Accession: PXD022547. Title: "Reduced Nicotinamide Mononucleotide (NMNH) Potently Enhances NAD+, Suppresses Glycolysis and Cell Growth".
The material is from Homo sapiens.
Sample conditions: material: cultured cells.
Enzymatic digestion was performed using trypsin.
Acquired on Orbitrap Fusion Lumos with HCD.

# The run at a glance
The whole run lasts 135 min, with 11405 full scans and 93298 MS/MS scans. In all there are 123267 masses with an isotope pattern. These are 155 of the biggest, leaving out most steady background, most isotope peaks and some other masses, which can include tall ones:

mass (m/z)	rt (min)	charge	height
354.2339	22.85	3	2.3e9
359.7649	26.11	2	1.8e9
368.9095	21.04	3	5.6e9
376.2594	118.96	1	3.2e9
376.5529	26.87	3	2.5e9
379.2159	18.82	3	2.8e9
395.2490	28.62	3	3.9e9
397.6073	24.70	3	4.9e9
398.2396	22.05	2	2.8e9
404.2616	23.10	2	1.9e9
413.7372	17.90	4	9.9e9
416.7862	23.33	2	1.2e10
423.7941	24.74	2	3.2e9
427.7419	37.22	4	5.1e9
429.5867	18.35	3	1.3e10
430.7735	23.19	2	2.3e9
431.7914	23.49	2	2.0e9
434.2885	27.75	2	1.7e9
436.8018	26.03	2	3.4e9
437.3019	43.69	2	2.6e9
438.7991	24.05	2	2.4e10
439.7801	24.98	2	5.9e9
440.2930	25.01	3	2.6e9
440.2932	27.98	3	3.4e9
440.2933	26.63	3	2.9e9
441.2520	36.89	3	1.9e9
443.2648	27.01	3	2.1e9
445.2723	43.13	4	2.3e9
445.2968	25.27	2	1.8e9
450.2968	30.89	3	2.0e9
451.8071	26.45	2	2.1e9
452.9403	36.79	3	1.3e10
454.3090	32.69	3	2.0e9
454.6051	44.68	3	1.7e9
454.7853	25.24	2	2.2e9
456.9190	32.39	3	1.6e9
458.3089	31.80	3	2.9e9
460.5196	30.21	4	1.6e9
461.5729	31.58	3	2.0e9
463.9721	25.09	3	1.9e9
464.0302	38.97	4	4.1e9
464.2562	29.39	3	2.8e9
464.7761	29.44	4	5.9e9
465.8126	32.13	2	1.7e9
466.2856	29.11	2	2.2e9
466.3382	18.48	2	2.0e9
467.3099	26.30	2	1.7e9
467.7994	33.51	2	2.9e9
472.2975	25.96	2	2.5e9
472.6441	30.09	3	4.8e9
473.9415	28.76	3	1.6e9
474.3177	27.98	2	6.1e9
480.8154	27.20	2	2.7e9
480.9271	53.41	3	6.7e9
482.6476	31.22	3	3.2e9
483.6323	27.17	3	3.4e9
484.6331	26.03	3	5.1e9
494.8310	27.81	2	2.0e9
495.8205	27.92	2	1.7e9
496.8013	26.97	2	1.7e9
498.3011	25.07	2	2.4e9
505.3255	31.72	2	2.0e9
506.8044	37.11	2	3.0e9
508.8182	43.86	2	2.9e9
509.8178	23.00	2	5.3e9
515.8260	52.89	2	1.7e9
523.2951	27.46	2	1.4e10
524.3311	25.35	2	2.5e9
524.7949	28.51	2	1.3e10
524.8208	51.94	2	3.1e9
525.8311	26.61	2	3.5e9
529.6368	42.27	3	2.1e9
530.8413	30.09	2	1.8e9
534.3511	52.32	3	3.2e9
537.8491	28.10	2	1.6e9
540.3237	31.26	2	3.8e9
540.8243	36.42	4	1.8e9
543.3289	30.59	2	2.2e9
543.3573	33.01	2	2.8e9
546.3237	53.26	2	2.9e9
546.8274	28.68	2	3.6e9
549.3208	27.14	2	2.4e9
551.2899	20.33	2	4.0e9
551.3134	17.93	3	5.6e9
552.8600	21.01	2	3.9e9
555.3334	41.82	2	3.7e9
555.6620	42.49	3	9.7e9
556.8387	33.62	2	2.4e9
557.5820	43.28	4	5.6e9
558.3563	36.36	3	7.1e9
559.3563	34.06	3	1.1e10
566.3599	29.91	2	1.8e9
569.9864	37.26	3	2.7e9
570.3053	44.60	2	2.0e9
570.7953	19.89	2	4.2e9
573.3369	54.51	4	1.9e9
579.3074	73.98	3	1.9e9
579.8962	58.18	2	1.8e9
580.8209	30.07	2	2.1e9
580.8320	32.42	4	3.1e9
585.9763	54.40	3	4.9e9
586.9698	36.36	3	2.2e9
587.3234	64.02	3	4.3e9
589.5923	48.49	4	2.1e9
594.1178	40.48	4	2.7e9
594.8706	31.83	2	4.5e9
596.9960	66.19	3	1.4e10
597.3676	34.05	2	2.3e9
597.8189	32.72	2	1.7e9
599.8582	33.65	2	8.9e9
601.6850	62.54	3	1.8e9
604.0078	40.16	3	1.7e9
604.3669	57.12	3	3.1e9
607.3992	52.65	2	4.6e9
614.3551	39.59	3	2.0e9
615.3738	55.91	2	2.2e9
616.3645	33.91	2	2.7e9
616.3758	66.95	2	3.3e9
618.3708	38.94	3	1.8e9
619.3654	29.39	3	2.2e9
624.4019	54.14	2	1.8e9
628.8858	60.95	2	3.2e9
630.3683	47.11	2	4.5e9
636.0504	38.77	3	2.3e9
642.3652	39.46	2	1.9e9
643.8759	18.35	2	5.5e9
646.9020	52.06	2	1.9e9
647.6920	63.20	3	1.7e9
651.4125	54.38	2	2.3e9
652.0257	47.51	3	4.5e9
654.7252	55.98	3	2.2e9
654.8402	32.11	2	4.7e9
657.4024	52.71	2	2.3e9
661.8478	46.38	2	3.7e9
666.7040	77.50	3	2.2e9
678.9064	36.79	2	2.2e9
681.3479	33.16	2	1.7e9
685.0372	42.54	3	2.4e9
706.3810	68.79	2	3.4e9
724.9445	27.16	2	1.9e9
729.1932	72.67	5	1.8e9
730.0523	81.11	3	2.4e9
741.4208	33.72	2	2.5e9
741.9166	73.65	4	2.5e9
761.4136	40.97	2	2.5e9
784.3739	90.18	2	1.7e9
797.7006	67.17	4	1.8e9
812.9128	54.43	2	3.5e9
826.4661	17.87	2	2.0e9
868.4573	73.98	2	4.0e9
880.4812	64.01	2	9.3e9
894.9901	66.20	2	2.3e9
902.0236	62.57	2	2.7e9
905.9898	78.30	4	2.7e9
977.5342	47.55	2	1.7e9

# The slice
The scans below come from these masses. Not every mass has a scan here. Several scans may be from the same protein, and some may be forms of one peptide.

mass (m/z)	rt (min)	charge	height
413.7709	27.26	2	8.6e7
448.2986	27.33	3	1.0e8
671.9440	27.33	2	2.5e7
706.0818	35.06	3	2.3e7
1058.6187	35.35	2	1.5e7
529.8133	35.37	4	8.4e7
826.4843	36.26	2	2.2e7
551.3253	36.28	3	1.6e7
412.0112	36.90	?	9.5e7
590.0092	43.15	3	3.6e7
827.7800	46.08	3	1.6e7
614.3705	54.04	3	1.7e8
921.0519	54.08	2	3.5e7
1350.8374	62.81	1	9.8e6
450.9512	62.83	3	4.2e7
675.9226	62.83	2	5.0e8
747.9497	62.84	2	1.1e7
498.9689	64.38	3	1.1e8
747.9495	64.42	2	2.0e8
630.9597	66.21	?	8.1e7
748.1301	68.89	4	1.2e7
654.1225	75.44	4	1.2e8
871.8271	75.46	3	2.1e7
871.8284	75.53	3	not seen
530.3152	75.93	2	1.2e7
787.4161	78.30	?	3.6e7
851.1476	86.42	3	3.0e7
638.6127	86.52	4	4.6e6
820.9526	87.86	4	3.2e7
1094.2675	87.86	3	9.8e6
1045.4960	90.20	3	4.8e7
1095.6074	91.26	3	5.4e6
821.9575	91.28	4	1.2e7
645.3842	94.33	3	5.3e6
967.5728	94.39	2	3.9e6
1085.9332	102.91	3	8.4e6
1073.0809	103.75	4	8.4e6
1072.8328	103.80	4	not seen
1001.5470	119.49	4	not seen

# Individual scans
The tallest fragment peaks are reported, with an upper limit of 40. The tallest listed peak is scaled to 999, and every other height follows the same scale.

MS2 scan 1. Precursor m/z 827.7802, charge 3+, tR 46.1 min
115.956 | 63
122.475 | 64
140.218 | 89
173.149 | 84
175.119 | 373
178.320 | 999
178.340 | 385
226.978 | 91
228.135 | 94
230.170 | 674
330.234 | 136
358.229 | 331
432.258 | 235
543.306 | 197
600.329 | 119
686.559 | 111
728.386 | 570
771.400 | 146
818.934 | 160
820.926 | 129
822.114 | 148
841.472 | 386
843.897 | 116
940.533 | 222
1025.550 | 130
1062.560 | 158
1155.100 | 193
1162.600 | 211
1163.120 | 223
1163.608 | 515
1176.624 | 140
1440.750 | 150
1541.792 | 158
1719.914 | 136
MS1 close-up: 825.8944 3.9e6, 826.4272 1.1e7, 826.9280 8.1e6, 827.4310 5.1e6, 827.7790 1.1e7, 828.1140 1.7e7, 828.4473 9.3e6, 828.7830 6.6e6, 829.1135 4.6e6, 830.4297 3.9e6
Shortlist: {"[TMT6plex]-QGQGQLVTC[Carbamidomethyl]SGAFK[TMT6plex]EGSLR": "99%"}
Labelled peaks:
175.119: y1
432.258: y4
1440.750: y11
1541.792: y12
771.400: y12 2+
820.926: y13 2+
1062.560: y18 2+
358.229: b1
543.306: b3
600.329: b4
728.386: b5
841.472: b6
940.533: b7
1025.550: b15 2+
330.234: a1
822.114: parent-NH3 3+
230.170: tag ion

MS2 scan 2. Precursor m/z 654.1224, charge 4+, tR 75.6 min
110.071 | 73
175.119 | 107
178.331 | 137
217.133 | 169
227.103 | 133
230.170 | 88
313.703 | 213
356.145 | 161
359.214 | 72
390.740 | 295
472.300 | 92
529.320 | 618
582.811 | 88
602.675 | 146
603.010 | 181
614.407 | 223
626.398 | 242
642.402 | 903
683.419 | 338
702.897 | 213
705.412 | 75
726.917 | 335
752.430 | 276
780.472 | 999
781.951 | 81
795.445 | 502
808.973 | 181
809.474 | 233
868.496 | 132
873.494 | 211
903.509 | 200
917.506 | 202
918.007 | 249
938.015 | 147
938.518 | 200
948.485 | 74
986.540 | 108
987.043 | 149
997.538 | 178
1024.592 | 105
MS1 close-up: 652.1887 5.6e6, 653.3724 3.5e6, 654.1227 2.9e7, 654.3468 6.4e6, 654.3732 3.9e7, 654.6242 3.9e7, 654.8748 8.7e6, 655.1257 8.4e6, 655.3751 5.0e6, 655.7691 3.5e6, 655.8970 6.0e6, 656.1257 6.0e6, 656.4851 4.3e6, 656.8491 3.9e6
Shortlist: {"[TMT6plex]-ELGLPEELVSRHPFPGPGLAIR": "99%"}
Labelled peaks:
175.119: y1
626.398: y6
313.703: y6 2+
683.419: y7
780.472: y8
390.740: y8 2+
1024.592: y10
702.897: y13 2+
752.430: y14 2+
808.973: y15 2+
873.494: y16 2+
938.015: y17 2+
986.540: y18 2+
359.214: b1
472.300: b2
529.320: b3
642.402: b4
868.496: b6
997.538: b7
726.917: b11 2+
795.445: b12 2+
917.506: b14 2+
614.407: a4
227.103: int. PE
356.145: int. PEE
110.071: imm. H
230.170: tag ion
809.474: y15 2+ 13C
918.007: b14 2+ 13C
938.518: y17 2+ 13C
987.043: y18 2+ 13C

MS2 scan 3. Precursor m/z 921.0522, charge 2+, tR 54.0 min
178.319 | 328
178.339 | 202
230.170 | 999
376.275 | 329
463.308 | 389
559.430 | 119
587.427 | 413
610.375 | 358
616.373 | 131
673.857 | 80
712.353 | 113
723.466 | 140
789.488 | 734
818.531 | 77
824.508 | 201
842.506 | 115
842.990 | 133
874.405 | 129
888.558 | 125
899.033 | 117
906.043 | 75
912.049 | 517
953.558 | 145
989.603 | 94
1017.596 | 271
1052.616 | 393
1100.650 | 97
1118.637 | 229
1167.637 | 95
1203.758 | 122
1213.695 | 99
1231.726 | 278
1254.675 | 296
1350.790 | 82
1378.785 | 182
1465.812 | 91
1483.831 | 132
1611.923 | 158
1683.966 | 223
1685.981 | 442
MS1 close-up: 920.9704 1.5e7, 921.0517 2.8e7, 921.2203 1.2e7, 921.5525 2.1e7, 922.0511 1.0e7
Shortlist: {"[TMT6plex]-K[TMT6plex]SDVETIFSK[TMT6plex]": "99%"}
Labelled peaks:
376.275: y1
463.308: y2
610.375: y3
723.466: y4
824.508: y5
953.558: y6
1052.616: y7
1167.637: y8
1254.675: y9
587.427: b1
789.488: b3
888.558: b4
1017.596: b5
1118.637: b6
1231.726: b7
616.373: b7 2+
1378.785: b8
1465.812: b9
1100.650: b6-H2O
559.430: a1
989.603: a5
912.049: parent-H2O 2+
230.170: tag ion

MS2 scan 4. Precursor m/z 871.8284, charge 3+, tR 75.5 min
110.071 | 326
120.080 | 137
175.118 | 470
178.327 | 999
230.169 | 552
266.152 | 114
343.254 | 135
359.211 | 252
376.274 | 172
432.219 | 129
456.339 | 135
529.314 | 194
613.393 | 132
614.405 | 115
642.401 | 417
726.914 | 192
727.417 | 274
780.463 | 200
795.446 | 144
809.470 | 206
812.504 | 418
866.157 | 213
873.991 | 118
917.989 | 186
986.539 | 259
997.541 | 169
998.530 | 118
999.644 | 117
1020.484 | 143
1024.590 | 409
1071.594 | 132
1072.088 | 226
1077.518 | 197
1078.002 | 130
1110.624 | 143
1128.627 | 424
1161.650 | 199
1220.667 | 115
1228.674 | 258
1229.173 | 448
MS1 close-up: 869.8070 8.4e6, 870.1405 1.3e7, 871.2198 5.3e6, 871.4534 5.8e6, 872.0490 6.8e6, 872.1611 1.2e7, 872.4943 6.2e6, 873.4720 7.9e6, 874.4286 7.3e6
Same neutral mass as scan 2, in a different charge state and at about the same time. Recurring here: that scan's b4, b7, b11 2+, b12 2+, y1, y8, y10 and y18 2+.
Shortlist: {"[TMT6plex]-ELGLPEELVSRHPFPGPGLAIR": "90%"}
Labelled peaks:
175.118: y1
780.463: y8
1024.590: y10
1161.650: y11
986.539: y18 2+
359.211: b1
529.314: b3
642.401: b4
997.541: b7
1110.624: b8
726.914: b11 2+
795.446: b12 2+
614.405: a4
866.157: parent-NH3 3+
110.071: imm. H
120.080: imm. F
230.169: tag ion
727.417: b11 2+ 13C

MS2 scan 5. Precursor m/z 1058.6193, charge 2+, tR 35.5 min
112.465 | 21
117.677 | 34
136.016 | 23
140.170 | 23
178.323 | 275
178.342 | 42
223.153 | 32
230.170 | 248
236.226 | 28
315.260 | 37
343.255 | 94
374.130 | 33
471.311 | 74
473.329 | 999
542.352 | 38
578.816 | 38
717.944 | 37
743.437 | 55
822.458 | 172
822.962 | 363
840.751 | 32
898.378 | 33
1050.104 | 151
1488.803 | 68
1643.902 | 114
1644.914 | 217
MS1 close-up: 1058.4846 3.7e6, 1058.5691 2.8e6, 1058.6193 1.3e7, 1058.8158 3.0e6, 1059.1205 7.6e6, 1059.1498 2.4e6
Shortlist: {"[TMT6plex]-LQASNVTNK[TMT6plex]NDPK[TMT6plex]": "90%"}
Labelled peaks:
473.329: y2
343.255: b1
471.311: b2
542.352: b3
743.437: b5
1643.902: b11
822.458: b11 2+
315.260: a1
1050.104: parent-NH3 2+
230.170: tag ion
1644.914: b11 13C

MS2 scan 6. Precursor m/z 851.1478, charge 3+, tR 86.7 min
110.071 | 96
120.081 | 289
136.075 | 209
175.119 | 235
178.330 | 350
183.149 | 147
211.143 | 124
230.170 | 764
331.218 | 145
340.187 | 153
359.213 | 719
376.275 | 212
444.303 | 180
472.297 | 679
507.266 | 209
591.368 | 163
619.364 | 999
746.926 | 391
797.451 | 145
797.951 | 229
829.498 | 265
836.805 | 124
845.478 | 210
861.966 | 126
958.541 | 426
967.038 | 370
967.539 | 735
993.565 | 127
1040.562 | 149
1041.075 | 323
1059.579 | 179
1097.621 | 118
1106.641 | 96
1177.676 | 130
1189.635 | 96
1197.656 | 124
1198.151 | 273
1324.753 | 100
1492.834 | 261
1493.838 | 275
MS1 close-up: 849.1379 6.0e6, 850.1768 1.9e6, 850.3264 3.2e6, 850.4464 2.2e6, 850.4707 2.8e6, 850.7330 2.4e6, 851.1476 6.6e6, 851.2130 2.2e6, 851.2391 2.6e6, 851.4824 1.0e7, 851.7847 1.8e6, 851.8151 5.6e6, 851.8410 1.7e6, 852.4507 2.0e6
Shortlist: {"[TMT6plex]-EIFPLETPAFAIK[TMT6plex]EQGFR": "99%"}
Labelled peaks:
175.119: y1
507.266: y4
993.565: y6
1106.641: y7
1177.676: y8
1324.753: y9
1492.834: y11
746.926: y11 2+
797.451: y12 2+
861.966: y13 2+
967.038: y15 2+
1040.562: y16 2+
359.213: b1
472.297: b2
619.364: b3
829.498: b5
958.541: b6
1059.579: b7
331.218: a1
444.303: a2
591.368: a3
845.478: parent-NH3 3+
183.149: int. PL-CO
211.143: int. PL
340.187: int. PLE
120.081: imm. F
230.170: tag ion
797.951: y12 2+ 13C
967.539: y15 2+ 13C
1493.838: y11 13C

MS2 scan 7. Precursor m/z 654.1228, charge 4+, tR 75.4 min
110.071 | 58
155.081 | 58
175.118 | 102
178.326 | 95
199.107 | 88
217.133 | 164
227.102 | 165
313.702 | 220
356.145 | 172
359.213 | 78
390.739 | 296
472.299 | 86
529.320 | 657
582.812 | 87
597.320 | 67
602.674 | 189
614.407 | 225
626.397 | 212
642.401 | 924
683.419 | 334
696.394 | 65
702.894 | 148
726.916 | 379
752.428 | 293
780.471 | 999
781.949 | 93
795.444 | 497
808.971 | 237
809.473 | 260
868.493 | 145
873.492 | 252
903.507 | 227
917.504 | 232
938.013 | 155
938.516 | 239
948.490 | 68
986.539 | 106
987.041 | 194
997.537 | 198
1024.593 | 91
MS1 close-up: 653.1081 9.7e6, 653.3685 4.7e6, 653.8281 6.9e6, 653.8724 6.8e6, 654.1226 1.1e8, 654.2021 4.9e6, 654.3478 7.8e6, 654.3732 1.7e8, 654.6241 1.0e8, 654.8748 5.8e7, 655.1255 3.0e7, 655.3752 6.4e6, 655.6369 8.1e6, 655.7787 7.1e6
The same neutral mass as scan 4, at another charge and at about the same time. The peaks in common include scan 4's b4, b7, b11 2+, b12 2+, y1, y8, y10 and y18 2+.
Shortlist: {"[TMT6plex]-ELGLPEELVSRHPFPGPGLAIR": "99%"}
Labelled peaks:
175.118: y1
626.397: y6
313.702: y6 2+
683.419: y7
780.471: y8
390.739: y8 2+
1024.593: y10
702.894: y13 2+
752.428: y14 2+
808.971: y15 2+
873.492: y16 2+
938.013: y17 2+
986.539: y18 2+
359.213: b1
472.299: b2
529.320: b3
642.401: b4
868.493: b6
997.537: b7
726.916: b11 2+
795.444: b12 2+
917.504: b14 2+
614.407: a4
155.081: int. PG
199.107: int. PE-CO
227.102: int. PE
356.145: int. PEE
110.071: imm. H
809.473: y15 2+ 13C
938.516: y17 2+ 13C
987.041: y18 2+ 13C

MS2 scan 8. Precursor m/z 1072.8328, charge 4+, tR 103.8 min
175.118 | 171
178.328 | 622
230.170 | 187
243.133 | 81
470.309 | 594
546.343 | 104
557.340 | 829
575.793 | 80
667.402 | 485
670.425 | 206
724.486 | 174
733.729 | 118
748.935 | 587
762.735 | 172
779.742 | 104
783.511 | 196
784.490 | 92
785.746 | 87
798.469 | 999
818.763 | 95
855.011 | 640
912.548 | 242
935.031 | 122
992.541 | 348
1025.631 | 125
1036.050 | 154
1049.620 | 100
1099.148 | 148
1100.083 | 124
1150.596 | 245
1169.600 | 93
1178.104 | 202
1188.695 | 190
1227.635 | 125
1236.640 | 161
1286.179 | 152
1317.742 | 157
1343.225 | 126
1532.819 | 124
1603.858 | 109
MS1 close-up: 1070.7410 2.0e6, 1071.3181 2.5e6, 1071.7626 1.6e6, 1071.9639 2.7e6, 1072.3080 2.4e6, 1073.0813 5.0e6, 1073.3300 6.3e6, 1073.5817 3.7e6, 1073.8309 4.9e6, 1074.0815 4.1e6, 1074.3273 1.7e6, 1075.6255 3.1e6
Shortlist: {"[TMT6plex]-K[TMT6plex]HPAAQLEYVIC[Carbamidomethyl]DSQSSVVLASQEYLELLSPVVR as its M+1 isotope": "99%"}
Labelled peaks:
175.118: y1
470.309: y4
557.340: y5
670.425: y6
783.511: y7
912.548: y8
1025.631: y9
1188.695: y10
1317.742: y11
1532.819: y13
1603.858: y14
724.486: b2
546.343: b6 2+
667.402: b8 2+
748.935: b9 2+
798.469: b10 2+
855.011: b11 2+
935.031: b12 2+
992.541: b13 2+
1036.050: b14 2+
1100.083: b15 2+
733.729: b15 3+
762.735: b16 3+
1236.640: b18 2+
1286.179: b19 2+
1178.104: b17-H2O 2+
1227.635: b18-H2O 2+
243.133: int. LE
230.170: tag ion

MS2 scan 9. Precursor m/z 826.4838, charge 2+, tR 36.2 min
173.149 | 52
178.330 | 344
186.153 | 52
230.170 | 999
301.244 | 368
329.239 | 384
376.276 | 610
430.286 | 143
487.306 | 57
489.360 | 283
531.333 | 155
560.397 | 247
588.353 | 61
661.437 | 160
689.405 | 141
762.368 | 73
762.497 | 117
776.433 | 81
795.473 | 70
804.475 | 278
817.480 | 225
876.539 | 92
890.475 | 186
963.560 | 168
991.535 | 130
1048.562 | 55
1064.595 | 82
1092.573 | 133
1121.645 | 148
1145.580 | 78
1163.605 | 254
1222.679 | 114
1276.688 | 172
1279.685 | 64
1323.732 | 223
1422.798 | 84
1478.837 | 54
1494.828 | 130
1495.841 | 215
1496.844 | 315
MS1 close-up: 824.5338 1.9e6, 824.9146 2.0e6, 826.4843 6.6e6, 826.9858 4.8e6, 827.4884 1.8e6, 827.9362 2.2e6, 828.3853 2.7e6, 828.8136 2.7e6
Shortlist: {"[TMT6plex]-VTTGTSNTTAIK[TMT6plex]": "99%"}
Labelled peaks:
376.276: y1
489.360: y2
560.397: y3
661.437: y4
762.497: y5
876.539: y6
963.560: y7
1064.595: y8
1121.645: y9
1222.679: y10
1323.732: y11
329.239: b1
430.286: b2
531.333: b3
588.353: b4
689.405: b5
776.433: b6
890.475: b7
991.535: b8
1092.573: b9
1163.605: b10
1276.688: b11
1145.580: b10-H2O
301.244: a1
817.480: parent-H2O 2+
230.170: tag ion

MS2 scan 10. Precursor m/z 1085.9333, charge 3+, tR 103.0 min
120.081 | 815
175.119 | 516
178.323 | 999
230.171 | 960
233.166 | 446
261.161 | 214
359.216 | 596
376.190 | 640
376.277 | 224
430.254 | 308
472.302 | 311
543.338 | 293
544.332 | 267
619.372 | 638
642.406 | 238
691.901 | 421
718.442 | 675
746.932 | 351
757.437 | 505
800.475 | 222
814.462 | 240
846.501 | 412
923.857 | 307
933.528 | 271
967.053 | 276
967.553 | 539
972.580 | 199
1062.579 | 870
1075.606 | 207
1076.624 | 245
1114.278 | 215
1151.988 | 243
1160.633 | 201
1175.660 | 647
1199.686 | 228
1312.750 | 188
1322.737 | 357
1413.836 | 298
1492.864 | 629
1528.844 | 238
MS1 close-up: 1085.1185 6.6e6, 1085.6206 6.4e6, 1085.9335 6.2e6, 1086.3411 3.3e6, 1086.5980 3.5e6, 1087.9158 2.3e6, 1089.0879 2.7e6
Shortlist: {"[TMT6plex]-ELFVQSEIFPLETPAFAIK[TMT6plex]EQGFR as its M+1 isotope": "90%"}
Labelled peaks:
175.119: y1
1492.864: y11
746.932: y11 2+
967.053: y15 2+
359.216: b1
472.302: b2
619.372: b3
718.442: b4
846.501: b5
933.528: b6
1062.579: b7
1175.660: b8
1322.737: b9
233.166: int. LF-CO
261.161: int. LF
120.081: imm. F
230.171: tag ion
967.553: y15 2+ 13C

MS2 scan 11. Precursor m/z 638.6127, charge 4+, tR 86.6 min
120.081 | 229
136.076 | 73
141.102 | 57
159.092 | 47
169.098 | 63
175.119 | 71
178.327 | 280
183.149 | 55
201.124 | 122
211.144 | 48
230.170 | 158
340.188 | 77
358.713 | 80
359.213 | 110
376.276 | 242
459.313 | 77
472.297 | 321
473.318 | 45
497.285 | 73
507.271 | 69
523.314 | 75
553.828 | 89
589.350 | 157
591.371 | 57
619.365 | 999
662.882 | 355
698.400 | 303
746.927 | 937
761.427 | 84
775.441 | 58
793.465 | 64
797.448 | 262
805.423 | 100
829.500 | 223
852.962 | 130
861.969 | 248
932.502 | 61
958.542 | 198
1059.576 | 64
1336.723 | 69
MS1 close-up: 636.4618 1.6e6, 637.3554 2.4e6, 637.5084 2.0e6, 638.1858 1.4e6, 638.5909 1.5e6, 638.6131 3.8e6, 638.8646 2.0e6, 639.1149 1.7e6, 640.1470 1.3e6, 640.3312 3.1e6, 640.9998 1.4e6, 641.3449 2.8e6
The same neutral mass as scan 6, at another charge and at about the same time. Shared peaks include scan 6's b3, b5, b6, y1, y4, y11 2+, y12 2+ and y13 2+.
Shortlist: {"[TMT6plex]-EIFPLETPAFAIK[TMT6plex]EQGFR": "99%"}
Labelled peaks:
175.119: y1
507.271: y4
497.285: y6 2+
553.828: y7 2+
589.350: y8 2+
662.882: y9 2+
698.400: y10 2+
746.927: y11 2+
797.448: y12 2+
861.969: y13 2+
359.213: b1
472.297: b2
619.365: b3
829.500: b5
958.542: b6
852.962: y13-H2O 2+
591.371: a3
141.102: int. PA-CO
169.098: int. PA
183.149: int. PL-CO
211.144: int. PL
340.188: int. PLE
120.081: imm. F
230.170: tag ion

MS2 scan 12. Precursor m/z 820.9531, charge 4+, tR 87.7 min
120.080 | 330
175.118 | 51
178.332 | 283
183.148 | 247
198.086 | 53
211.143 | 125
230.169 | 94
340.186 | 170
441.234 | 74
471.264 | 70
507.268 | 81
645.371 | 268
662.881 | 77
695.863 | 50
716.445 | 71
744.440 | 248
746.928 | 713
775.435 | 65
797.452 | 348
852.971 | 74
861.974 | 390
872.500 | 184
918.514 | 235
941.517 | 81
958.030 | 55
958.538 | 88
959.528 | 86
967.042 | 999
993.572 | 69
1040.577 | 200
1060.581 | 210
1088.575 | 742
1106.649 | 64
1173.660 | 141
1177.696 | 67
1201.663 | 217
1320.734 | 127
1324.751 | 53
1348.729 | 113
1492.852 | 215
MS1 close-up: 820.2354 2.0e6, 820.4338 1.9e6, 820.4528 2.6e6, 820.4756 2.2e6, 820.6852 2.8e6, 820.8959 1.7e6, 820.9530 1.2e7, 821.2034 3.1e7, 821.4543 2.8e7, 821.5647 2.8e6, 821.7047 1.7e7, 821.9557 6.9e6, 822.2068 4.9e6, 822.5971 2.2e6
Against scan 11, the neutral mass is about 729.36 Da heavier. Shared peaks include that scan's y1, y4, y9 2+, y11 2+, y12 2+ and y13 2+. Shifted by that mass, divided by the ion's charge: that scan's b1 to 1088.575 (b9 here), b2 to 1201.663 (b10 here), b3 to 1348.729 (b11 here), y7 2+ to 918.514 (y14 2+ here).
Shortlist: {"VRELFVQSEIFPLETPAFAIK[TMT6plex]EQGFR": "99%"}
Labelled peaks:
175.118: y1
507.268: y4
993.572: y6
1106.649: y7
1177.696: y8
1324.751: y9
662.881: y9 2+
1492.852: y11
746.928: y11 2+
797.452: y12 2+
861.974: y13 2+
918.514: y14 2+
967.042: y15 2+
1040.577: y16 2+
645.371: b5
744.440: b6
872.500: b7
959.528: b8
1088.575: b9
1201.663: b10
1348.729: b11
852.971: y13-H2O 2+
958.030: y15-H2O 2+
120.080: b2-NH3 2+
941.517: b8-H2O
471.264: b8-H2O 2+
716.445: a6
1060.581: a9
1173.660: a10
1320.734: a11
183.148: int. PL-CO
211.143: int. PL
340.186: int. PLE
441.234: int. PLET
230.169: tag ion
958.538: y15-H2O 2+ 13C

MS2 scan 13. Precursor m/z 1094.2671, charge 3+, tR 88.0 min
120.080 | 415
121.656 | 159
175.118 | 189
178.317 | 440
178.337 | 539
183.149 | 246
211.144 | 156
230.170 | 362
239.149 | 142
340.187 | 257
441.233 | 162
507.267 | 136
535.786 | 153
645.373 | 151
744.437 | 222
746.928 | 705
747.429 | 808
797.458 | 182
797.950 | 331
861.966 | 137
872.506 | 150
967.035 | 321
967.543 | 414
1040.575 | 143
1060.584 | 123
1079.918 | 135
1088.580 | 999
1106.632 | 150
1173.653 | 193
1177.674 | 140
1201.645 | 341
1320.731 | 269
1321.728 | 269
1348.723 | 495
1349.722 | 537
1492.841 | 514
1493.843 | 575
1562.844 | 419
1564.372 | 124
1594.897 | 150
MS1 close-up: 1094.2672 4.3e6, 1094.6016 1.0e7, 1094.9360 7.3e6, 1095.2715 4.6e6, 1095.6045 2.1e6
Same neutral mass as scan 12, at another charge and at about the same time. The peaks in common include that scan's y7, y8, y11, y11 2+, y12 2+, y13 2+, y15 2+ and y16 2+.
Shortlist: {"VRELFVQSEIFPLETPAFAIK[TMT6plex]EQGFR": "99%"}
Labelled peaks:
175.118: y1
507.267: y4
1106.632: y7
1177.674: y8
1492.841: y11
746.928: y11 2+
797.458: y12 2+
861.966: y13 2+
967.035: y15 2+
1040.575: y16 2+
645.373: b5
744.437: b6
872.506: b7
1088.580: b9
1201.645: b10
1348.723: b11
239.149: b2-NH3
120.080: b2-NH3 2+
535.786: b9-H2O 2+
1173.653: a10
1320.731: a11
183.149: int. PL-CO
211.144: int. PL
340.187: int. PLE
441.233: int. PLET
230.170: tag ion
747.429: y11 2+ 13C
967.543: y15 2+ 13C
1321.728: a11 13C
1349.722: b11 13C
1493.843: y11 13C

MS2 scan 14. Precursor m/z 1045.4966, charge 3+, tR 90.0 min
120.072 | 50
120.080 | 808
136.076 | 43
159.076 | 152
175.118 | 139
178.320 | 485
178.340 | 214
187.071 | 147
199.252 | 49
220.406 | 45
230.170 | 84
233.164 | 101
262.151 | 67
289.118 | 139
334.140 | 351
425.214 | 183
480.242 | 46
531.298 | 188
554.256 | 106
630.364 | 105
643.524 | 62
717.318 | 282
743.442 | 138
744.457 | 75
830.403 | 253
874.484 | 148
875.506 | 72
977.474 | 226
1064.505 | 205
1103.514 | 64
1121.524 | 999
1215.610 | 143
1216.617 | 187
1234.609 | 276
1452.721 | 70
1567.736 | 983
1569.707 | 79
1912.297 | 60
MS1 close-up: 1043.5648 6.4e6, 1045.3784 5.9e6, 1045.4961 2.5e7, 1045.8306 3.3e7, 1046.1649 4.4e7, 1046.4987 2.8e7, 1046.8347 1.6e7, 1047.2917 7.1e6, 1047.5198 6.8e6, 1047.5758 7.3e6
Shortlist: unknown

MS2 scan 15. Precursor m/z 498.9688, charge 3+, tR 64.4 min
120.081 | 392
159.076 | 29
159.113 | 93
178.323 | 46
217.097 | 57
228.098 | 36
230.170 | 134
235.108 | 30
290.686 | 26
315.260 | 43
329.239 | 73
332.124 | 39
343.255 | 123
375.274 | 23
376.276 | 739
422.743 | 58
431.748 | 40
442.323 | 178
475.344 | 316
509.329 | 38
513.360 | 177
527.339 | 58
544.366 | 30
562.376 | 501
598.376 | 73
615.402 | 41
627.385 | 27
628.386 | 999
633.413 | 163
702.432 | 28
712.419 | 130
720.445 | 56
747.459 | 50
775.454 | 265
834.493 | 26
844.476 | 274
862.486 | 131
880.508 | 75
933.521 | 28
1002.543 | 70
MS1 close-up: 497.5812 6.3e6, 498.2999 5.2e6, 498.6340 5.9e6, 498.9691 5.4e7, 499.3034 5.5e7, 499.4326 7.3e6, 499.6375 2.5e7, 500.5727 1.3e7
Shortlist: {"[TMT6plex]-IVADFSASVK[TMT6plex]": "99%"}
Labelled peaks:
376.276: y1
475.344: y2
562.376: y3
633.413: y4
720.445: y5
343.255: b1
442.323: b2
513.360: b3
628.386: b4
775.454: b5
862.486: b6
933.521: b7
544.366: y3-H2O
615.402: y4-H2O
702.432: y5-H2O
844.476: b6-H2O
1002.543: b8-H2O
315.260: a1
747.459: a5
834.493: a6
159.076: int. SA
217.097: int. FS-H2O
235.108: int. FS
120.081: imm. F
230.170: tag ion

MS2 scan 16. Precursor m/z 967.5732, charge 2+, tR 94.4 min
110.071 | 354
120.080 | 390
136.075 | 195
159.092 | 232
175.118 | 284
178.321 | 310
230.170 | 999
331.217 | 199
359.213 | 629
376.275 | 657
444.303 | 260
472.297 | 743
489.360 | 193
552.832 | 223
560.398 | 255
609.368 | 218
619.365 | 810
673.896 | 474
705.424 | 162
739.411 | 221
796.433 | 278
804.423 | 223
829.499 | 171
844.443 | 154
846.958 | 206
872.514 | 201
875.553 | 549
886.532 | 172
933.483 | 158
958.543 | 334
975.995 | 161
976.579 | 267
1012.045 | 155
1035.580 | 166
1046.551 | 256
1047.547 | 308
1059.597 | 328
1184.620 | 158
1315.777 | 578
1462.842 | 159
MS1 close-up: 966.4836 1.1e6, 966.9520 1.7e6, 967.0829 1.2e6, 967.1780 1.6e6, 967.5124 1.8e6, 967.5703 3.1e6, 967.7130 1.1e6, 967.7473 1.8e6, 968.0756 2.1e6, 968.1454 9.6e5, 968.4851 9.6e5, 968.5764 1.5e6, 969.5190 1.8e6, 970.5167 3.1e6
Compared with scan 6, the neutral mass is about 617.29 Da lighter. The peaks in common include that scan's b1, b2, b3, b5, b6 and b7. Moved by the same mass: that scan's y6 to 376.275 (y1 here), y7 to 489.360 (y2 here), y8 to 560.398 (y3 here), y11 to 875.553 (y6 here).
Shortlist: {"[TMT6plex]-EIFPLETPAFAIK[TMT6plex]": "99%"}
Labelled peaks:
376.275: y1
489.360: y2
560.398: y3
875.553: y6
1315.777: y10
1462.842: y11
359.213: b1
472.297: b2
619.365: b3
829.499: b5
958.543: b6
1059.597: b7
331.217: a1
444.303: a2
120.080: imm. F
230.170: tag ion

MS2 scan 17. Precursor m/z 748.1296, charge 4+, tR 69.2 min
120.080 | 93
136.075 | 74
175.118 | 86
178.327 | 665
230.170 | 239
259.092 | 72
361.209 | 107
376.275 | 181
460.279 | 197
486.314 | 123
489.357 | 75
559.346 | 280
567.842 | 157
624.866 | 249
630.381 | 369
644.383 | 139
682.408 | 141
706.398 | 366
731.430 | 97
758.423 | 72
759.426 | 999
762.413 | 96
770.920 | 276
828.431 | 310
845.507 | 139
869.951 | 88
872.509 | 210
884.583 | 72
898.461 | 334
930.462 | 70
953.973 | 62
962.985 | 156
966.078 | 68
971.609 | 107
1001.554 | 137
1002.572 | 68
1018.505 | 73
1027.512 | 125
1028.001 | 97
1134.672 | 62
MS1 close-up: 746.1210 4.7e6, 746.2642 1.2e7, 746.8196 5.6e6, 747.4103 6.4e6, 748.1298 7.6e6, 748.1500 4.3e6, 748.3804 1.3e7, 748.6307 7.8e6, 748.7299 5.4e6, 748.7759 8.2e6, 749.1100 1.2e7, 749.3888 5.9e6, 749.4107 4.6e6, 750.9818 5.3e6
Shortlist: no reliable match

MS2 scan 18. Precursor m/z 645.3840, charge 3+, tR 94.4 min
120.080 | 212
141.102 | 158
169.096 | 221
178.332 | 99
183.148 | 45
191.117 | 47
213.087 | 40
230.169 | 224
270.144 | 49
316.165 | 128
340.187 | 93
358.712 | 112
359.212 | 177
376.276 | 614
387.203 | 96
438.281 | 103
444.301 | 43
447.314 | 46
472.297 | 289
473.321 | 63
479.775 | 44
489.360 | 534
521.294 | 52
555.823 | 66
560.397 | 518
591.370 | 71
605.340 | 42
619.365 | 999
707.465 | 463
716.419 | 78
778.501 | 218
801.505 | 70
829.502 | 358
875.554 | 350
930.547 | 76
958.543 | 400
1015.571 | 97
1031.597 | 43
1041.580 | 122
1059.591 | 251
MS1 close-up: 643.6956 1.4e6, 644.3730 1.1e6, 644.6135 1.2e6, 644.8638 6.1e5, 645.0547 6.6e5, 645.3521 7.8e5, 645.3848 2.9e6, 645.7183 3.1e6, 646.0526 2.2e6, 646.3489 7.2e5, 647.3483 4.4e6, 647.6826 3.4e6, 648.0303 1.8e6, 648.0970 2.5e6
The same neutral mass as scan 16, in a different charge state and at about the same time. Shared peaks include that scan's b3, b5, b6, b7, y1, y2, y3 and y6.
Shortlist: {"[TMT6plex]-EIFPLETPAFAIK[TMT6plex]": "99%"}
Labelled peaks:
376.276: y1
489.360: y2
560.397: y3
707.465: y4
778.501: y5
875.554: y6
438.281: y6 2+
359.212: b1
472.297: b2
619.365: b3
716.419: b4
829.502: b5
958.543: b6
1059.591: b7
1041.580: b7-H2O
444.301: a2
591.370: a3
801.505: a5
930.547: a6
1031.597: a7
141.102: int. PA-CO
169.096: int. PA
270.144: int. TPA
316.165: int. PAF
340.187: int. PLE
387.203: int. PAFA
120.080: imm. F
230.169: tag ion

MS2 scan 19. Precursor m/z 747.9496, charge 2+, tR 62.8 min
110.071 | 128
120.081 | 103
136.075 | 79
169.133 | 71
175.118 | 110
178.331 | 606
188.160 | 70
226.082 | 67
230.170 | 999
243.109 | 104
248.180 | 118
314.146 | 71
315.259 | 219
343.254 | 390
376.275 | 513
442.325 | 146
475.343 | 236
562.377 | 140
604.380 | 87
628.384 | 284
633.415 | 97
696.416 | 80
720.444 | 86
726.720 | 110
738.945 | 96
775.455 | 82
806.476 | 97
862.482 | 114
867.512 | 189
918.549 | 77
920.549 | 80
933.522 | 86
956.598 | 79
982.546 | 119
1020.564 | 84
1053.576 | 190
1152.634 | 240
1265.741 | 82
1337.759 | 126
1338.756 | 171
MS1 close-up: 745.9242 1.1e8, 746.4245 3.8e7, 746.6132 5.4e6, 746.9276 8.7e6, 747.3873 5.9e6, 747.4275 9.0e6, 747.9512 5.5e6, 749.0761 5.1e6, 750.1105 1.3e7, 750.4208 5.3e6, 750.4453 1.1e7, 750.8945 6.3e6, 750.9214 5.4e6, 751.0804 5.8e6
Same neutral mass as scan 15, in a different charge state, but 2 min earlier. The peaks in common include scan 15's b5, b6, b7, y1, y2, y3, y4 and y5.
Shortlist: {"[TMT6plex]-IVADFSASVK[TMT6plex]": "99%"}
Labelled peaks:
376.275: y1
475.343: y2
562.377: y3
633.415: y4
720.444: y5
867.512: y6
982.546: y7
1053.576: y8
1152.634: y9
343.254: b1
442.325: b2
628.384: b4
775.455: b5
862.482: b6
933.522: b7
1020.564: b8
315.259: a1
738.945: parent-H2O 2+
120.081: imm. F
230.170: tag ion

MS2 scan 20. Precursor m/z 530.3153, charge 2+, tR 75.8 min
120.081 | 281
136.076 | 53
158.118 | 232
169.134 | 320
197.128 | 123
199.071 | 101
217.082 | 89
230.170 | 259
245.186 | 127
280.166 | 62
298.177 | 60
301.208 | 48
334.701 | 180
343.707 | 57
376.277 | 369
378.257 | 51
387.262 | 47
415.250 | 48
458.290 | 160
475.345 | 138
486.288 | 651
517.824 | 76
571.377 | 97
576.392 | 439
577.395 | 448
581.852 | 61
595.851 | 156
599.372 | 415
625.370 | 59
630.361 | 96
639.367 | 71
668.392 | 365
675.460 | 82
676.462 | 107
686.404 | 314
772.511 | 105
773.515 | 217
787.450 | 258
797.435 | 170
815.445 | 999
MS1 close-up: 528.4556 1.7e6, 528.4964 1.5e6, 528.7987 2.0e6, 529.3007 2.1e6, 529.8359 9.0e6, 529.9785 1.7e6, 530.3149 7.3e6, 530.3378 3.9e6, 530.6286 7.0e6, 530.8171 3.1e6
Shortlist: {"[TMT6plex]-AGGAISELL": "99%"}
Labelled peaks:
245.186: y2
301.208: b1
415.250: b3
486.288: b4
599.372: b5
686.404: b6
815.445: b7
668.392: b6-H2O
797.435: b7-H2O
458.290: a4
571.377: a5
787.450: a7
230.170: tag ion

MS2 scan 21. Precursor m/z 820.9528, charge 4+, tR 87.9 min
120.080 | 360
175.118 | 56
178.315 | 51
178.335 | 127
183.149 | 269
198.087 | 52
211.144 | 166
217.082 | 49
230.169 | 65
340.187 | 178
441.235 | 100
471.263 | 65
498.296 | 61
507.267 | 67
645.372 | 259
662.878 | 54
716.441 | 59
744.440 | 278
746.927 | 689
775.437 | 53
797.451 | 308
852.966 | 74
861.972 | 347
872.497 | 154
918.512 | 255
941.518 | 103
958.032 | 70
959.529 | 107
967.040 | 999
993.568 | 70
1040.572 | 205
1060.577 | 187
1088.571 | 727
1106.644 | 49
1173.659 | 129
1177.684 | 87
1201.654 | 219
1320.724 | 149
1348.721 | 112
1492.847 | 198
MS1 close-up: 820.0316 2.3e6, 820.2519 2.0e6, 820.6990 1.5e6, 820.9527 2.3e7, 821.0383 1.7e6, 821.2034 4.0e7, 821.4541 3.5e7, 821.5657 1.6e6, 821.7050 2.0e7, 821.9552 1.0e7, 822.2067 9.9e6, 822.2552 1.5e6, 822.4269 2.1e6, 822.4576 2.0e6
Same precursor as scan 12 and at about the same time. Shared peaks include that scan's y9 2+, y11, y11 2+, y12 2+, y13 2+, y14 2+, y15 2+ and y16 2+.
Shortlist: {"VRELFVQSEIFPLETPAFAIK[TMT6plex]EQGFR": "99%"}
Labelled peaks:
175.118: y1
507.267: y4
993.568: y6
1106.644: y7
1177.684: y8
662.878: y9 2+
1492.847: y11
746.927: y11 2+
797.451: y12 2+
861.972: y13 2+
918.512: y14 2+
967.040: y15 2+
1040.572: y16 2+
498.296: b4
645.372: b5
744.440: b6
872.497: b7
959.529: b8
1088.571: b9
1201.654: b10
1348.721: b11
852.966: y13-H2O 2+
958.032: y15-H2O 2+
120.080: b2-NH3 2+
941.518: b8-H2O
471.263: b8-H2O 2+
716.441: a6
1060.577: a9
1173.659: a10
1320.724: a11
183.149: int. PL-CO
211.144: int. PL
217.082: int. SE
340.187: int. PLE
441.235: int. PLET
230.169: tag ion

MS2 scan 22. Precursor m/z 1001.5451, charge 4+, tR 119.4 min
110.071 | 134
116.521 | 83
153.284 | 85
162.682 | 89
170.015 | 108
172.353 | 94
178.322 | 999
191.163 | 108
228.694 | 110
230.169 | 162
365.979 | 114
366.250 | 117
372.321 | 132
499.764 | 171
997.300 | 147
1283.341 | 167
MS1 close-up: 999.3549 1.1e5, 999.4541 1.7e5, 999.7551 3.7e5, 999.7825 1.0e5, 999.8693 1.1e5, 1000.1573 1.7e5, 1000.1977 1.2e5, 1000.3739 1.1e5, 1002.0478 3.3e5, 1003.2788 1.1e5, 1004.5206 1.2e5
Shortlist: not identified

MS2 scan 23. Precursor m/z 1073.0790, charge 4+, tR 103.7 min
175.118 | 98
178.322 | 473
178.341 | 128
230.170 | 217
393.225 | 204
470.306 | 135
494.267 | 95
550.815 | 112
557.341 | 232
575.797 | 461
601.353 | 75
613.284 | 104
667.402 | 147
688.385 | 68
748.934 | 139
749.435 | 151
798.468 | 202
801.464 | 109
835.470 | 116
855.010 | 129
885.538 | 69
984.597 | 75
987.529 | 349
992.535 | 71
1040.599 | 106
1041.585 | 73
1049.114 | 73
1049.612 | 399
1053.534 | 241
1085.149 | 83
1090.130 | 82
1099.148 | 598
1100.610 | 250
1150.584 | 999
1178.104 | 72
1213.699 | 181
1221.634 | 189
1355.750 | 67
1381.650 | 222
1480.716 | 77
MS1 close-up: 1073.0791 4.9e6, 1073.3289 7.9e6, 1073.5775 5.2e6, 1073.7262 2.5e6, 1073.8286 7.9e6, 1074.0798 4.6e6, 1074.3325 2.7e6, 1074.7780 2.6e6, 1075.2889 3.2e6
Shortlist: {"[TMT6plex]-K[TMT6plex]HPAAQLEYVIC[Carbamidomethyl]DSQ[Deamidated]SSVVLASQEYLELLSPVVR as its M+1 isotope": "30%", "[TMT6plex]-K[TMT6plex]HPAAQLEYVIC[Carbamidomethyl]DSQSSVVLASQ[Deamidated]EYLELLSPVVR as its M+1 isotope": "25%", "[TMT6plex]-K[TMT6plex]HPAAQLEYVIC[Carbamidomethyl]DSQSSVVLASQEYLELLSPVVR as its M+2 isotope": "5%", "other": "40%"}
Either deamidation, or the instrument picked a heavier isotope.
Labelled peaks (best match):
175.118: y1
470.306: y4
557.341: y5
667.402: b8 2+
748.934: b9 2+
798.468: b10 2+
855.010: b11 2+
992.535: b13 2+
230.170: tag ion
749.435: b9 2+ 13C

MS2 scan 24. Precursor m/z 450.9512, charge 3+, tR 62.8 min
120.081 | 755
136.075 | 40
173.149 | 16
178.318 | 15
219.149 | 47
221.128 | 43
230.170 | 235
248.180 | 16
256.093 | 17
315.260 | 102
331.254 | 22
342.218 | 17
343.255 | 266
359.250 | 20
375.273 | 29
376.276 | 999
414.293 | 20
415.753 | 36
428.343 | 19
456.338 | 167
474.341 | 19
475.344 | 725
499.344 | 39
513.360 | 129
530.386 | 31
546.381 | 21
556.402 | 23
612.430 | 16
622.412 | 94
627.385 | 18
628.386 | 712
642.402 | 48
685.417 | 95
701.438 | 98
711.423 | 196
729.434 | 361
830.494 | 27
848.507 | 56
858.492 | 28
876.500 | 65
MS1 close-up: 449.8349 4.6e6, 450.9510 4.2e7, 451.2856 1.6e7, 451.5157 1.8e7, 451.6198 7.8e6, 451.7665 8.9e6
Shortlist: {"[TMT6plex]-IIGDTFVK[TMT6plex]": "99%"}
Labelled peaks:
376.276: y1
475.344: y2
622.412: y3
343.255: b1
456.338: b2
513.360: b3
628.386: b4
729.434: b5
876.500: b6
359.250: y1-NH3
711.423: b5-H2O
858.492: b6-H2O
315.260: a1
428.343: a2
701.438: a5
848.507: a6
120.081: imm. F
230.170: tag ion

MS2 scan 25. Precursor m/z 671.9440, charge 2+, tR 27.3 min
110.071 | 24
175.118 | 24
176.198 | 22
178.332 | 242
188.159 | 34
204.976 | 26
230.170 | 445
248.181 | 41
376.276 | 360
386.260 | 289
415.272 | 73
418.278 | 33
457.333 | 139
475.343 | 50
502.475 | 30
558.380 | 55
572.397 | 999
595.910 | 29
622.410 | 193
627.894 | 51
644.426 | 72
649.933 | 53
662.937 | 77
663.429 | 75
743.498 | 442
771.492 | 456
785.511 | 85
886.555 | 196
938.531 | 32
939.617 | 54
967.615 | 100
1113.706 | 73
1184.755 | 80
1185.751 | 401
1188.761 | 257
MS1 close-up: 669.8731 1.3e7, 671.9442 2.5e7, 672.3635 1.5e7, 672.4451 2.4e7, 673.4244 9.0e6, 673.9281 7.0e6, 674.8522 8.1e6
Shortlist: {"VK[TMT6plex]TNVPVK[TMT6plex]": "99%"}
Labelled peaks:
376.276: y1
475.343: y2
572.397: y3
785.511: y5
886.555: y6
622.410: y7 2+
457.333: b2
558.380: b3
771.492: b5
967.615: b7
743.498: a5
939.617: a7
662.937: parent-H2O 2+
663.429: parent-NH3 2+
230.170: tag ion

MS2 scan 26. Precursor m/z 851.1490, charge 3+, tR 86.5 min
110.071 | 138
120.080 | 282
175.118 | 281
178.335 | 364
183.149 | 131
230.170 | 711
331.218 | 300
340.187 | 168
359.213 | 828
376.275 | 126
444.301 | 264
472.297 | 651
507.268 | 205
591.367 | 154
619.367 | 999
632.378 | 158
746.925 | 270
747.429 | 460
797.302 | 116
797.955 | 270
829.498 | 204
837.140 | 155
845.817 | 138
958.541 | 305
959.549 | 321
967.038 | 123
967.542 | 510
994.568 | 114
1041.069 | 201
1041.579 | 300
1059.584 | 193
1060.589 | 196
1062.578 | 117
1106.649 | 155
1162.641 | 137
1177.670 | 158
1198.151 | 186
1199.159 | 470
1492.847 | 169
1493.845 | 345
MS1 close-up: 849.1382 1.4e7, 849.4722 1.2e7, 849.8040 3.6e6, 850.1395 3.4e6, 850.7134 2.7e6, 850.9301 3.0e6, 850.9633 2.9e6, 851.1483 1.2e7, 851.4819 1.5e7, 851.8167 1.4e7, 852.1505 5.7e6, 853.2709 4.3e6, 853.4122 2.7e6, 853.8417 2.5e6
The same neutral mass as scan 11, in a different charge state and at about the same time. The peaks in common include that scan's b1, b2, b3, b5, b6, y1, y4 and y11 2+.
Shortlist: {"[TMT6plex]-EIFPLETPAFAIK[TMT6plex]EQGFR": "99%"}
Labelled peaks:
175.118: y1
507.268: y4
1106.649: y7
1177.670: y8
1492.847: y11
746.925: y11 2+
967.038: y15 2+
359.213: b1
472.297: b2
619.367: b3
829.498: b5
958.541: b6
1059.584: b7
1041.579: b7-H2O
331.218: a1
444.301: a2
591.367: a3
340.187: int. PLE
120.080: imm. F
230.170: tag ion
747.429: y11 2+ 13C
959.549: b6 13C
1060.589: b7 13C

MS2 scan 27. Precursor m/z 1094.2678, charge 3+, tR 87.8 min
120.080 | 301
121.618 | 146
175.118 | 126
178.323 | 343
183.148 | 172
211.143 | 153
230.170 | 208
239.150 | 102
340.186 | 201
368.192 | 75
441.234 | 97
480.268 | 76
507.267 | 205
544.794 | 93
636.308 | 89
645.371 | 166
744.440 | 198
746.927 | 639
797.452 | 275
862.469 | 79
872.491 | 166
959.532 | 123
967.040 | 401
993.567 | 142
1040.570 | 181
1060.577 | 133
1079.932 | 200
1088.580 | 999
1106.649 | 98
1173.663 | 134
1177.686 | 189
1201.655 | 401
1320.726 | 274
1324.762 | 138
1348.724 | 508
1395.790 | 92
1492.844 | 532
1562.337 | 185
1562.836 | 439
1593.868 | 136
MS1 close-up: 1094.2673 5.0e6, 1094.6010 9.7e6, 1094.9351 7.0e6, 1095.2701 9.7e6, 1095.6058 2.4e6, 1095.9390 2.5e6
Same neutral mass as scan 21, in a different charge state and at about the same time. The peaks in common include scan 21's y6, y7, y8, y11, y11 2+, y12 2+, y15 2+ and y16 2+.
Shortlist: {"VRELFVQSEIFPLETPAFAIK[TMT6plex]EQGFR": "99%"}
Labelled peaks:
175.118: y1
507.267: y4
636.308: y5
993.567: y6
1106.649: y7
1177.686: y8
1324.762: y9
1395.790: y10
1492.844: y11
746.927: y11 2+
797.452: y12 2+
967.040: y15 2+
1040.570: y16 2+
645.371: b5
744.440: b6
872.491: b7
959.532: b8
480.268: b8 2+
1088.580: b9
544.794: b9 2+
1201.655: b10
1348.724: b11
239.150: b2-NH3
120.080: b2-NH3 2+
368.192: b3-NH3
1060.577: a9
1173.663: a10
1320.726: a11
183.148: int. PL-CO
211.143: int. PL
340.186: int. PLE
441.234: int. PLET
230.170: tag ion

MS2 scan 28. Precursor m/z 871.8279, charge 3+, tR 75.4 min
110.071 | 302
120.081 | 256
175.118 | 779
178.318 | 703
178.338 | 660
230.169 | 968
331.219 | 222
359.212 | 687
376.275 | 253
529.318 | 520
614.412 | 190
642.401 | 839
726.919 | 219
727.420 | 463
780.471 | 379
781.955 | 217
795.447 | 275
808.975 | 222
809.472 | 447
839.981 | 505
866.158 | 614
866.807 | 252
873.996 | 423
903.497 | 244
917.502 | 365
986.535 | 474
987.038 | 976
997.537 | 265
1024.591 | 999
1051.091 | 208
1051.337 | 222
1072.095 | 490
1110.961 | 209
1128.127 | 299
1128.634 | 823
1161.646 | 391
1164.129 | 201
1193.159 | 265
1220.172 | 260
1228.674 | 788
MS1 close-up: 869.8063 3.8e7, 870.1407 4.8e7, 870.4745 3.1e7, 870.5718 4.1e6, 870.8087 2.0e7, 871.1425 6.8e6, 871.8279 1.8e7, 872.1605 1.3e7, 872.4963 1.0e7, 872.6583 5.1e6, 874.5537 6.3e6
The same neutral mass as scan 7, in a different charge state and at about the same time. The peaks in common include scan 7's b11 2+, b12 2+, b14 2+, y1, y8, y10, y15 2+ and y18 2+.
Shortlist: {"[TMT6plex]-ELGLPEELVSRHPFPGPGLAIR": "90%"}
Labelled peaks:
175.118: y1
780.471: y8
1024.591: y10
1161.646: y11
808.975: y15 2+
986.535: y18 2+
359.212: b1
529.318: b3
642.401: b4
997.537: b7
726.919: b11 2+
795.447: b12 2+
917.502: b14 2+
1128.127: b19 2+
1220.172: b21 2+
331.219: a1
866.158: parent-NH3 3+
110.071: imm. H
120.081: imm. F
230.169: tag ion
987.038: y18 2+ 13C

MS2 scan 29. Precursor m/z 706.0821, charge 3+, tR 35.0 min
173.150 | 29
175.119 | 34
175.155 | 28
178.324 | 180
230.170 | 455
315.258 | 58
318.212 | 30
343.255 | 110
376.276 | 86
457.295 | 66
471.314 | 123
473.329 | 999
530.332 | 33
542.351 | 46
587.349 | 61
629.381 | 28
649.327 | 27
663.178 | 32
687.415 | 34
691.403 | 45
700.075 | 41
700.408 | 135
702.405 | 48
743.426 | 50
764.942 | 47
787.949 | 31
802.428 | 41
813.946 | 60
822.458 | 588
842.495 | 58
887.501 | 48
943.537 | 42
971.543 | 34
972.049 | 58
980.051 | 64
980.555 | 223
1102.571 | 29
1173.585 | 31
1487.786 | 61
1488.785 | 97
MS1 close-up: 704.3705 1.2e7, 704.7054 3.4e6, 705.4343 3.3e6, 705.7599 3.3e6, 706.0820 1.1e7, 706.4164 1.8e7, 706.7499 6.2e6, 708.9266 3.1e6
Same neutral mass as scan 5, at another charge and at about the same time. The peaks in common include that scan's b1, b2, b3, b5, b11 2+ and y2.
Shortlist: {"[TMT6plex]-LQASNVTNK[TMT6plex]NDPK[TMT6plex]": "99%"}
Labelled peaks:
376.276: y1
473.329: y2
702.405: y4
530.332: y5 2+
587.349: y6 2+
687.415: y8 2+
787.949: y10 2+
887.501: y12 2+
343.255: b1
471.314: b2
542.351: b3
629.381: b4
743.426: b5
842.495: b6
943.537: b7
764.942: b10 2+
822.458: b11 2+
813.946: b11-NH3 2+
315.258: a1
700.075: parent-H2O 3+
700.408: parent-NH3 3+
230.170: tag ion

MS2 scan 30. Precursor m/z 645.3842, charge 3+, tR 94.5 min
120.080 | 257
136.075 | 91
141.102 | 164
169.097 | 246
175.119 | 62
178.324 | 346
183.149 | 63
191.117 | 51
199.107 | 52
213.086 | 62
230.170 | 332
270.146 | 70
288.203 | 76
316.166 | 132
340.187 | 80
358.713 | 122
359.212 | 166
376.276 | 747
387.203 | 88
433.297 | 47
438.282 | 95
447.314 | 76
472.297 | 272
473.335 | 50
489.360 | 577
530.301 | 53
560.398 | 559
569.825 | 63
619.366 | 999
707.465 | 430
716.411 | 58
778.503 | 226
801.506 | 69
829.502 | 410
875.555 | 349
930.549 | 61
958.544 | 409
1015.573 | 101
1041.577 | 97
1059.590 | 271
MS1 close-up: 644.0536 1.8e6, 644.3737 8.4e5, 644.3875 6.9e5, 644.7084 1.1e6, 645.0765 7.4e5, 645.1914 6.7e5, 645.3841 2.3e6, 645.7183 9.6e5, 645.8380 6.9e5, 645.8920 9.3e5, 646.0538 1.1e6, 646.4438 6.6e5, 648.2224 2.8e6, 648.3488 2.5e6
The same precursor as scan 18 and at about the same time. Recurring here: scan 18's b7, y1, y2, y3, y4, y5, y6 and y6 2+.
Shortlist: {"[TMT6plex]-EIFPLETPAFAIK[TMT6plex]": "99%"}
Labelled peaks:
376.276: y1
489.360: y2
560.398: y3
707.465: y4
778.503: y5
875.555: y6
438.282: y6 2+
359.212: b1
472.297: b2
619.366: b3
829.502: b5
958.544: b6
1059.590: b7
1041.577: b7-H2O
801.506: a5
930.549: a6
141.102: int. PA-CO
169.097: int. PA
199.107: int. TP
270.146: int. TPA
316.166: int. PAF
340.187: int. PLE
387.203: int. PAFA
120.080: imm. F
230.170: tag ion

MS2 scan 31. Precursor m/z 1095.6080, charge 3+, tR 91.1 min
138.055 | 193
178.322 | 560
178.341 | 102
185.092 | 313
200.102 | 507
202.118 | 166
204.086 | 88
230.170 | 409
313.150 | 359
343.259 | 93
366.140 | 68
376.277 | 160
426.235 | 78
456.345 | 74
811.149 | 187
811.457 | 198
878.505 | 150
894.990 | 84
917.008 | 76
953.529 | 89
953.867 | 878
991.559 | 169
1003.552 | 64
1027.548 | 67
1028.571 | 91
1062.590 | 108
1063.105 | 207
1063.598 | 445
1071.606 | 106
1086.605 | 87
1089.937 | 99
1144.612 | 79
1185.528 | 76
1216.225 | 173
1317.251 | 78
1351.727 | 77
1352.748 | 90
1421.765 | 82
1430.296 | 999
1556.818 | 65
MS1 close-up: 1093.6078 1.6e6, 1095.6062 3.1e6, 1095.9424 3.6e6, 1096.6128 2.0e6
Shortlist: {"[Acetyl]-AAQIPESDQIK[TMT6plex]QFK[TMT6plex]EFLGTYNK[TMT6plex]": "90%"}
Labelled peaks:
376.277: y1
811.457: y5
1071.606: y7
917.008: y11 2+
1216.225: y14 2+
1317.251: y16 2+
1430.296: y18 2+
991.559: y19 3+
185.092: b2
313.150: b3
426.235: b4
1421.765: y18-NH3 2+
1089.937: parent-NH3 3+
230.170: tag ion

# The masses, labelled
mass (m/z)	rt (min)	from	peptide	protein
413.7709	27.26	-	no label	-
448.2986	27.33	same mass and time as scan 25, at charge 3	VK[TMT6plex]TNVPVK[TMT6plex]	RALY
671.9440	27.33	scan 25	VK[TMT6plex]TNVPVK[TMT6plex]	RALY
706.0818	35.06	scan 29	[TMT6plex]-LQASNVTNK[TMT6plex]NDPK[TMT6plex]	RALY
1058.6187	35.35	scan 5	[TMT6plex]-LQASNVTNK[TMT6plex]NDPK[TMT6plex]	RALY
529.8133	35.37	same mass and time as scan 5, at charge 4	[TMT6plex]-LQASNVTNK[TMT6plex]NDPK[TMT6plex]	RALY
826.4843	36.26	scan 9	[TMT6plex]-VTTGTSNTTAIK[TMT6plex]	RBBP5
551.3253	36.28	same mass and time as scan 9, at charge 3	[TMT6plex]-VTTGTSNTTAIK[TMT6plex]	RBBP5
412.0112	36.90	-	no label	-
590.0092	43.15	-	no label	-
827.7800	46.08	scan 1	[TMT6plex]-QGQGQLVTC[Carbamidomethyl]SGAFK[TMT6plex]EGSLR	DDB1
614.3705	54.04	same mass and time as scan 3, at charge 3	[TMT6plex]-K[TMT6plex]SDVETIFSK[TMT6plex]	RALY
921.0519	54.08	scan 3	[TMT6plex]-K[TMT6plex]SDVETIFSK[TMT6plex]	RALY
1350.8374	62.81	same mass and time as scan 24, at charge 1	[TMT6plex]-IIGDTFVK[TMT6plex]	GMPS
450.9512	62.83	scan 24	[TMT6plex]-IIGDTFVK[TMT6plex]	GMPS
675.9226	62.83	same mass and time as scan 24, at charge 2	[TMT6plex]-IIGDTFVK[TMT6plex]	GMPS
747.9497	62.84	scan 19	[TMT6plex]-IVADFSASVK[TMT6plex]	GMPS
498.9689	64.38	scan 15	[TMT6plex]-IVADFSASVK[TMT6plex]	GMPS
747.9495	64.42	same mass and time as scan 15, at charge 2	[TMT6plex]-IVADFSASVK[TMT6plex]	GMPS
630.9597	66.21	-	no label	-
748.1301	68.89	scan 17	no label	-
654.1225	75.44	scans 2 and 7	[TMT6plex]-ELGLPEELVSRHPFPGPGLAIR	GMPS
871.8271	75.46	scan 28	[TMT6plex]-ELGLPEELVSRHPFPGPGLAIR	GMPS
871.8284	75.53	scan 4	[TMT6plex]-ELGLPEELVSRHPFPGPGLAIR	GMPS
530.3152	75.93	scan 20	[TMT6plex]-AGGAISELL	RBBP5
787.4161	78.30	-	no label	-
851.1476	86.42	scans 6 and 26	[TMT6plex]-EIFPLETPAFAIK[TMT6plex]EQGFR	GMPS
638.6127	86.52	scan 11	[TMT6plex]-EIFPLETPAFAIK[TMT6plex]EQGFR	GMPS
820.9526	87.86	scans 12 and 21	VRELFVQSEIFPLETPAFAIK[TMT6plex]EQGFR	GMPS
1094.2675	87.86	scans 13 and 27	VRELFVQSEIFPLETPAFAIK[TMT6plex]EQGFR	GMPS
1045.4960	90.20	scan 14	no label	-
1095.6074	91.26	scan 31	[Acetyl]-AAQIPESDQIK[TMT6plex]QFK[TMT6plex]EFLGTYNK[TMT6plex]	TIMM9
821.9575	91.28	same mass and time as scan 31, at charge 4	[Acetyl]-AAQIPESDQIK[TMT6plex]QFK[TMT6plex]EFLGTYNK[TMT6plex]	TIMM9
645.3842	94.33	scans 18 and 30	[TMT6plex]-EIFPLETPAFAIK[TMT6plex]	GMPS
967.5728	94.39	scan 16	[TMT6plex]-EIFPLETPAFAIK[TMT6plex]	GMPS
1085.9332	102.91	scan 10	[TMT6plex]-ELFVQSEIFPLETPAFAIK[TMT6plex]EQGFR as its M+1 isotope	GMPS
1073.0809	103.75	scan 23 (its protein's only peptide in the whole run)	[TMT6plex]-K[TMT6plex]HPAAQLEYVIC[Carbamidomethyl]DSQ[Deamidated]SSVVLASQEYLELLSPVVR as its M+1 isotope (only a guess)	ACSF3, if the peptide is right (rests on one peptide)
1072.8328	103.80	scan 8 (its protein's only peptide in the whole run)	[TMT6plex]-K[TMT6plex]HPAAQLEYVIC[Carbamidomethyl]DSQSSVVLASQEYLELLSPVVR as its M+1 isotope	ACSF3 (rests on one peptide)
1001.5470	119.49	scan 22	no label	-

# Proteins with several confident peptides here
- Scans 2, 4, 6, 7, 10, 11, 12, 13, 15, 16, 18, 19, 21, 24, 26, 27, 28 and 30: 7 peptides of GMP synthase [glutamine-hydrolyzing] (GMPS, P49915). These scans cover residues 45-70, 339-346, 425-446 and 468-477 of its 693 residues.
- Scans 3, 5, 25 and 29: 3 peptides of RNA-binding protein Raly (RALY, Q9UKM9). These scans cover residues 5-17, 35-44 and 158-165 of its 306 residues.
- Scans 9 and 20: 2 peptides of Retinoblastoma-binding protein 5 (RBBP5, Q15291). These scans cover residues 191-202 and 530-538 of its 538 residues.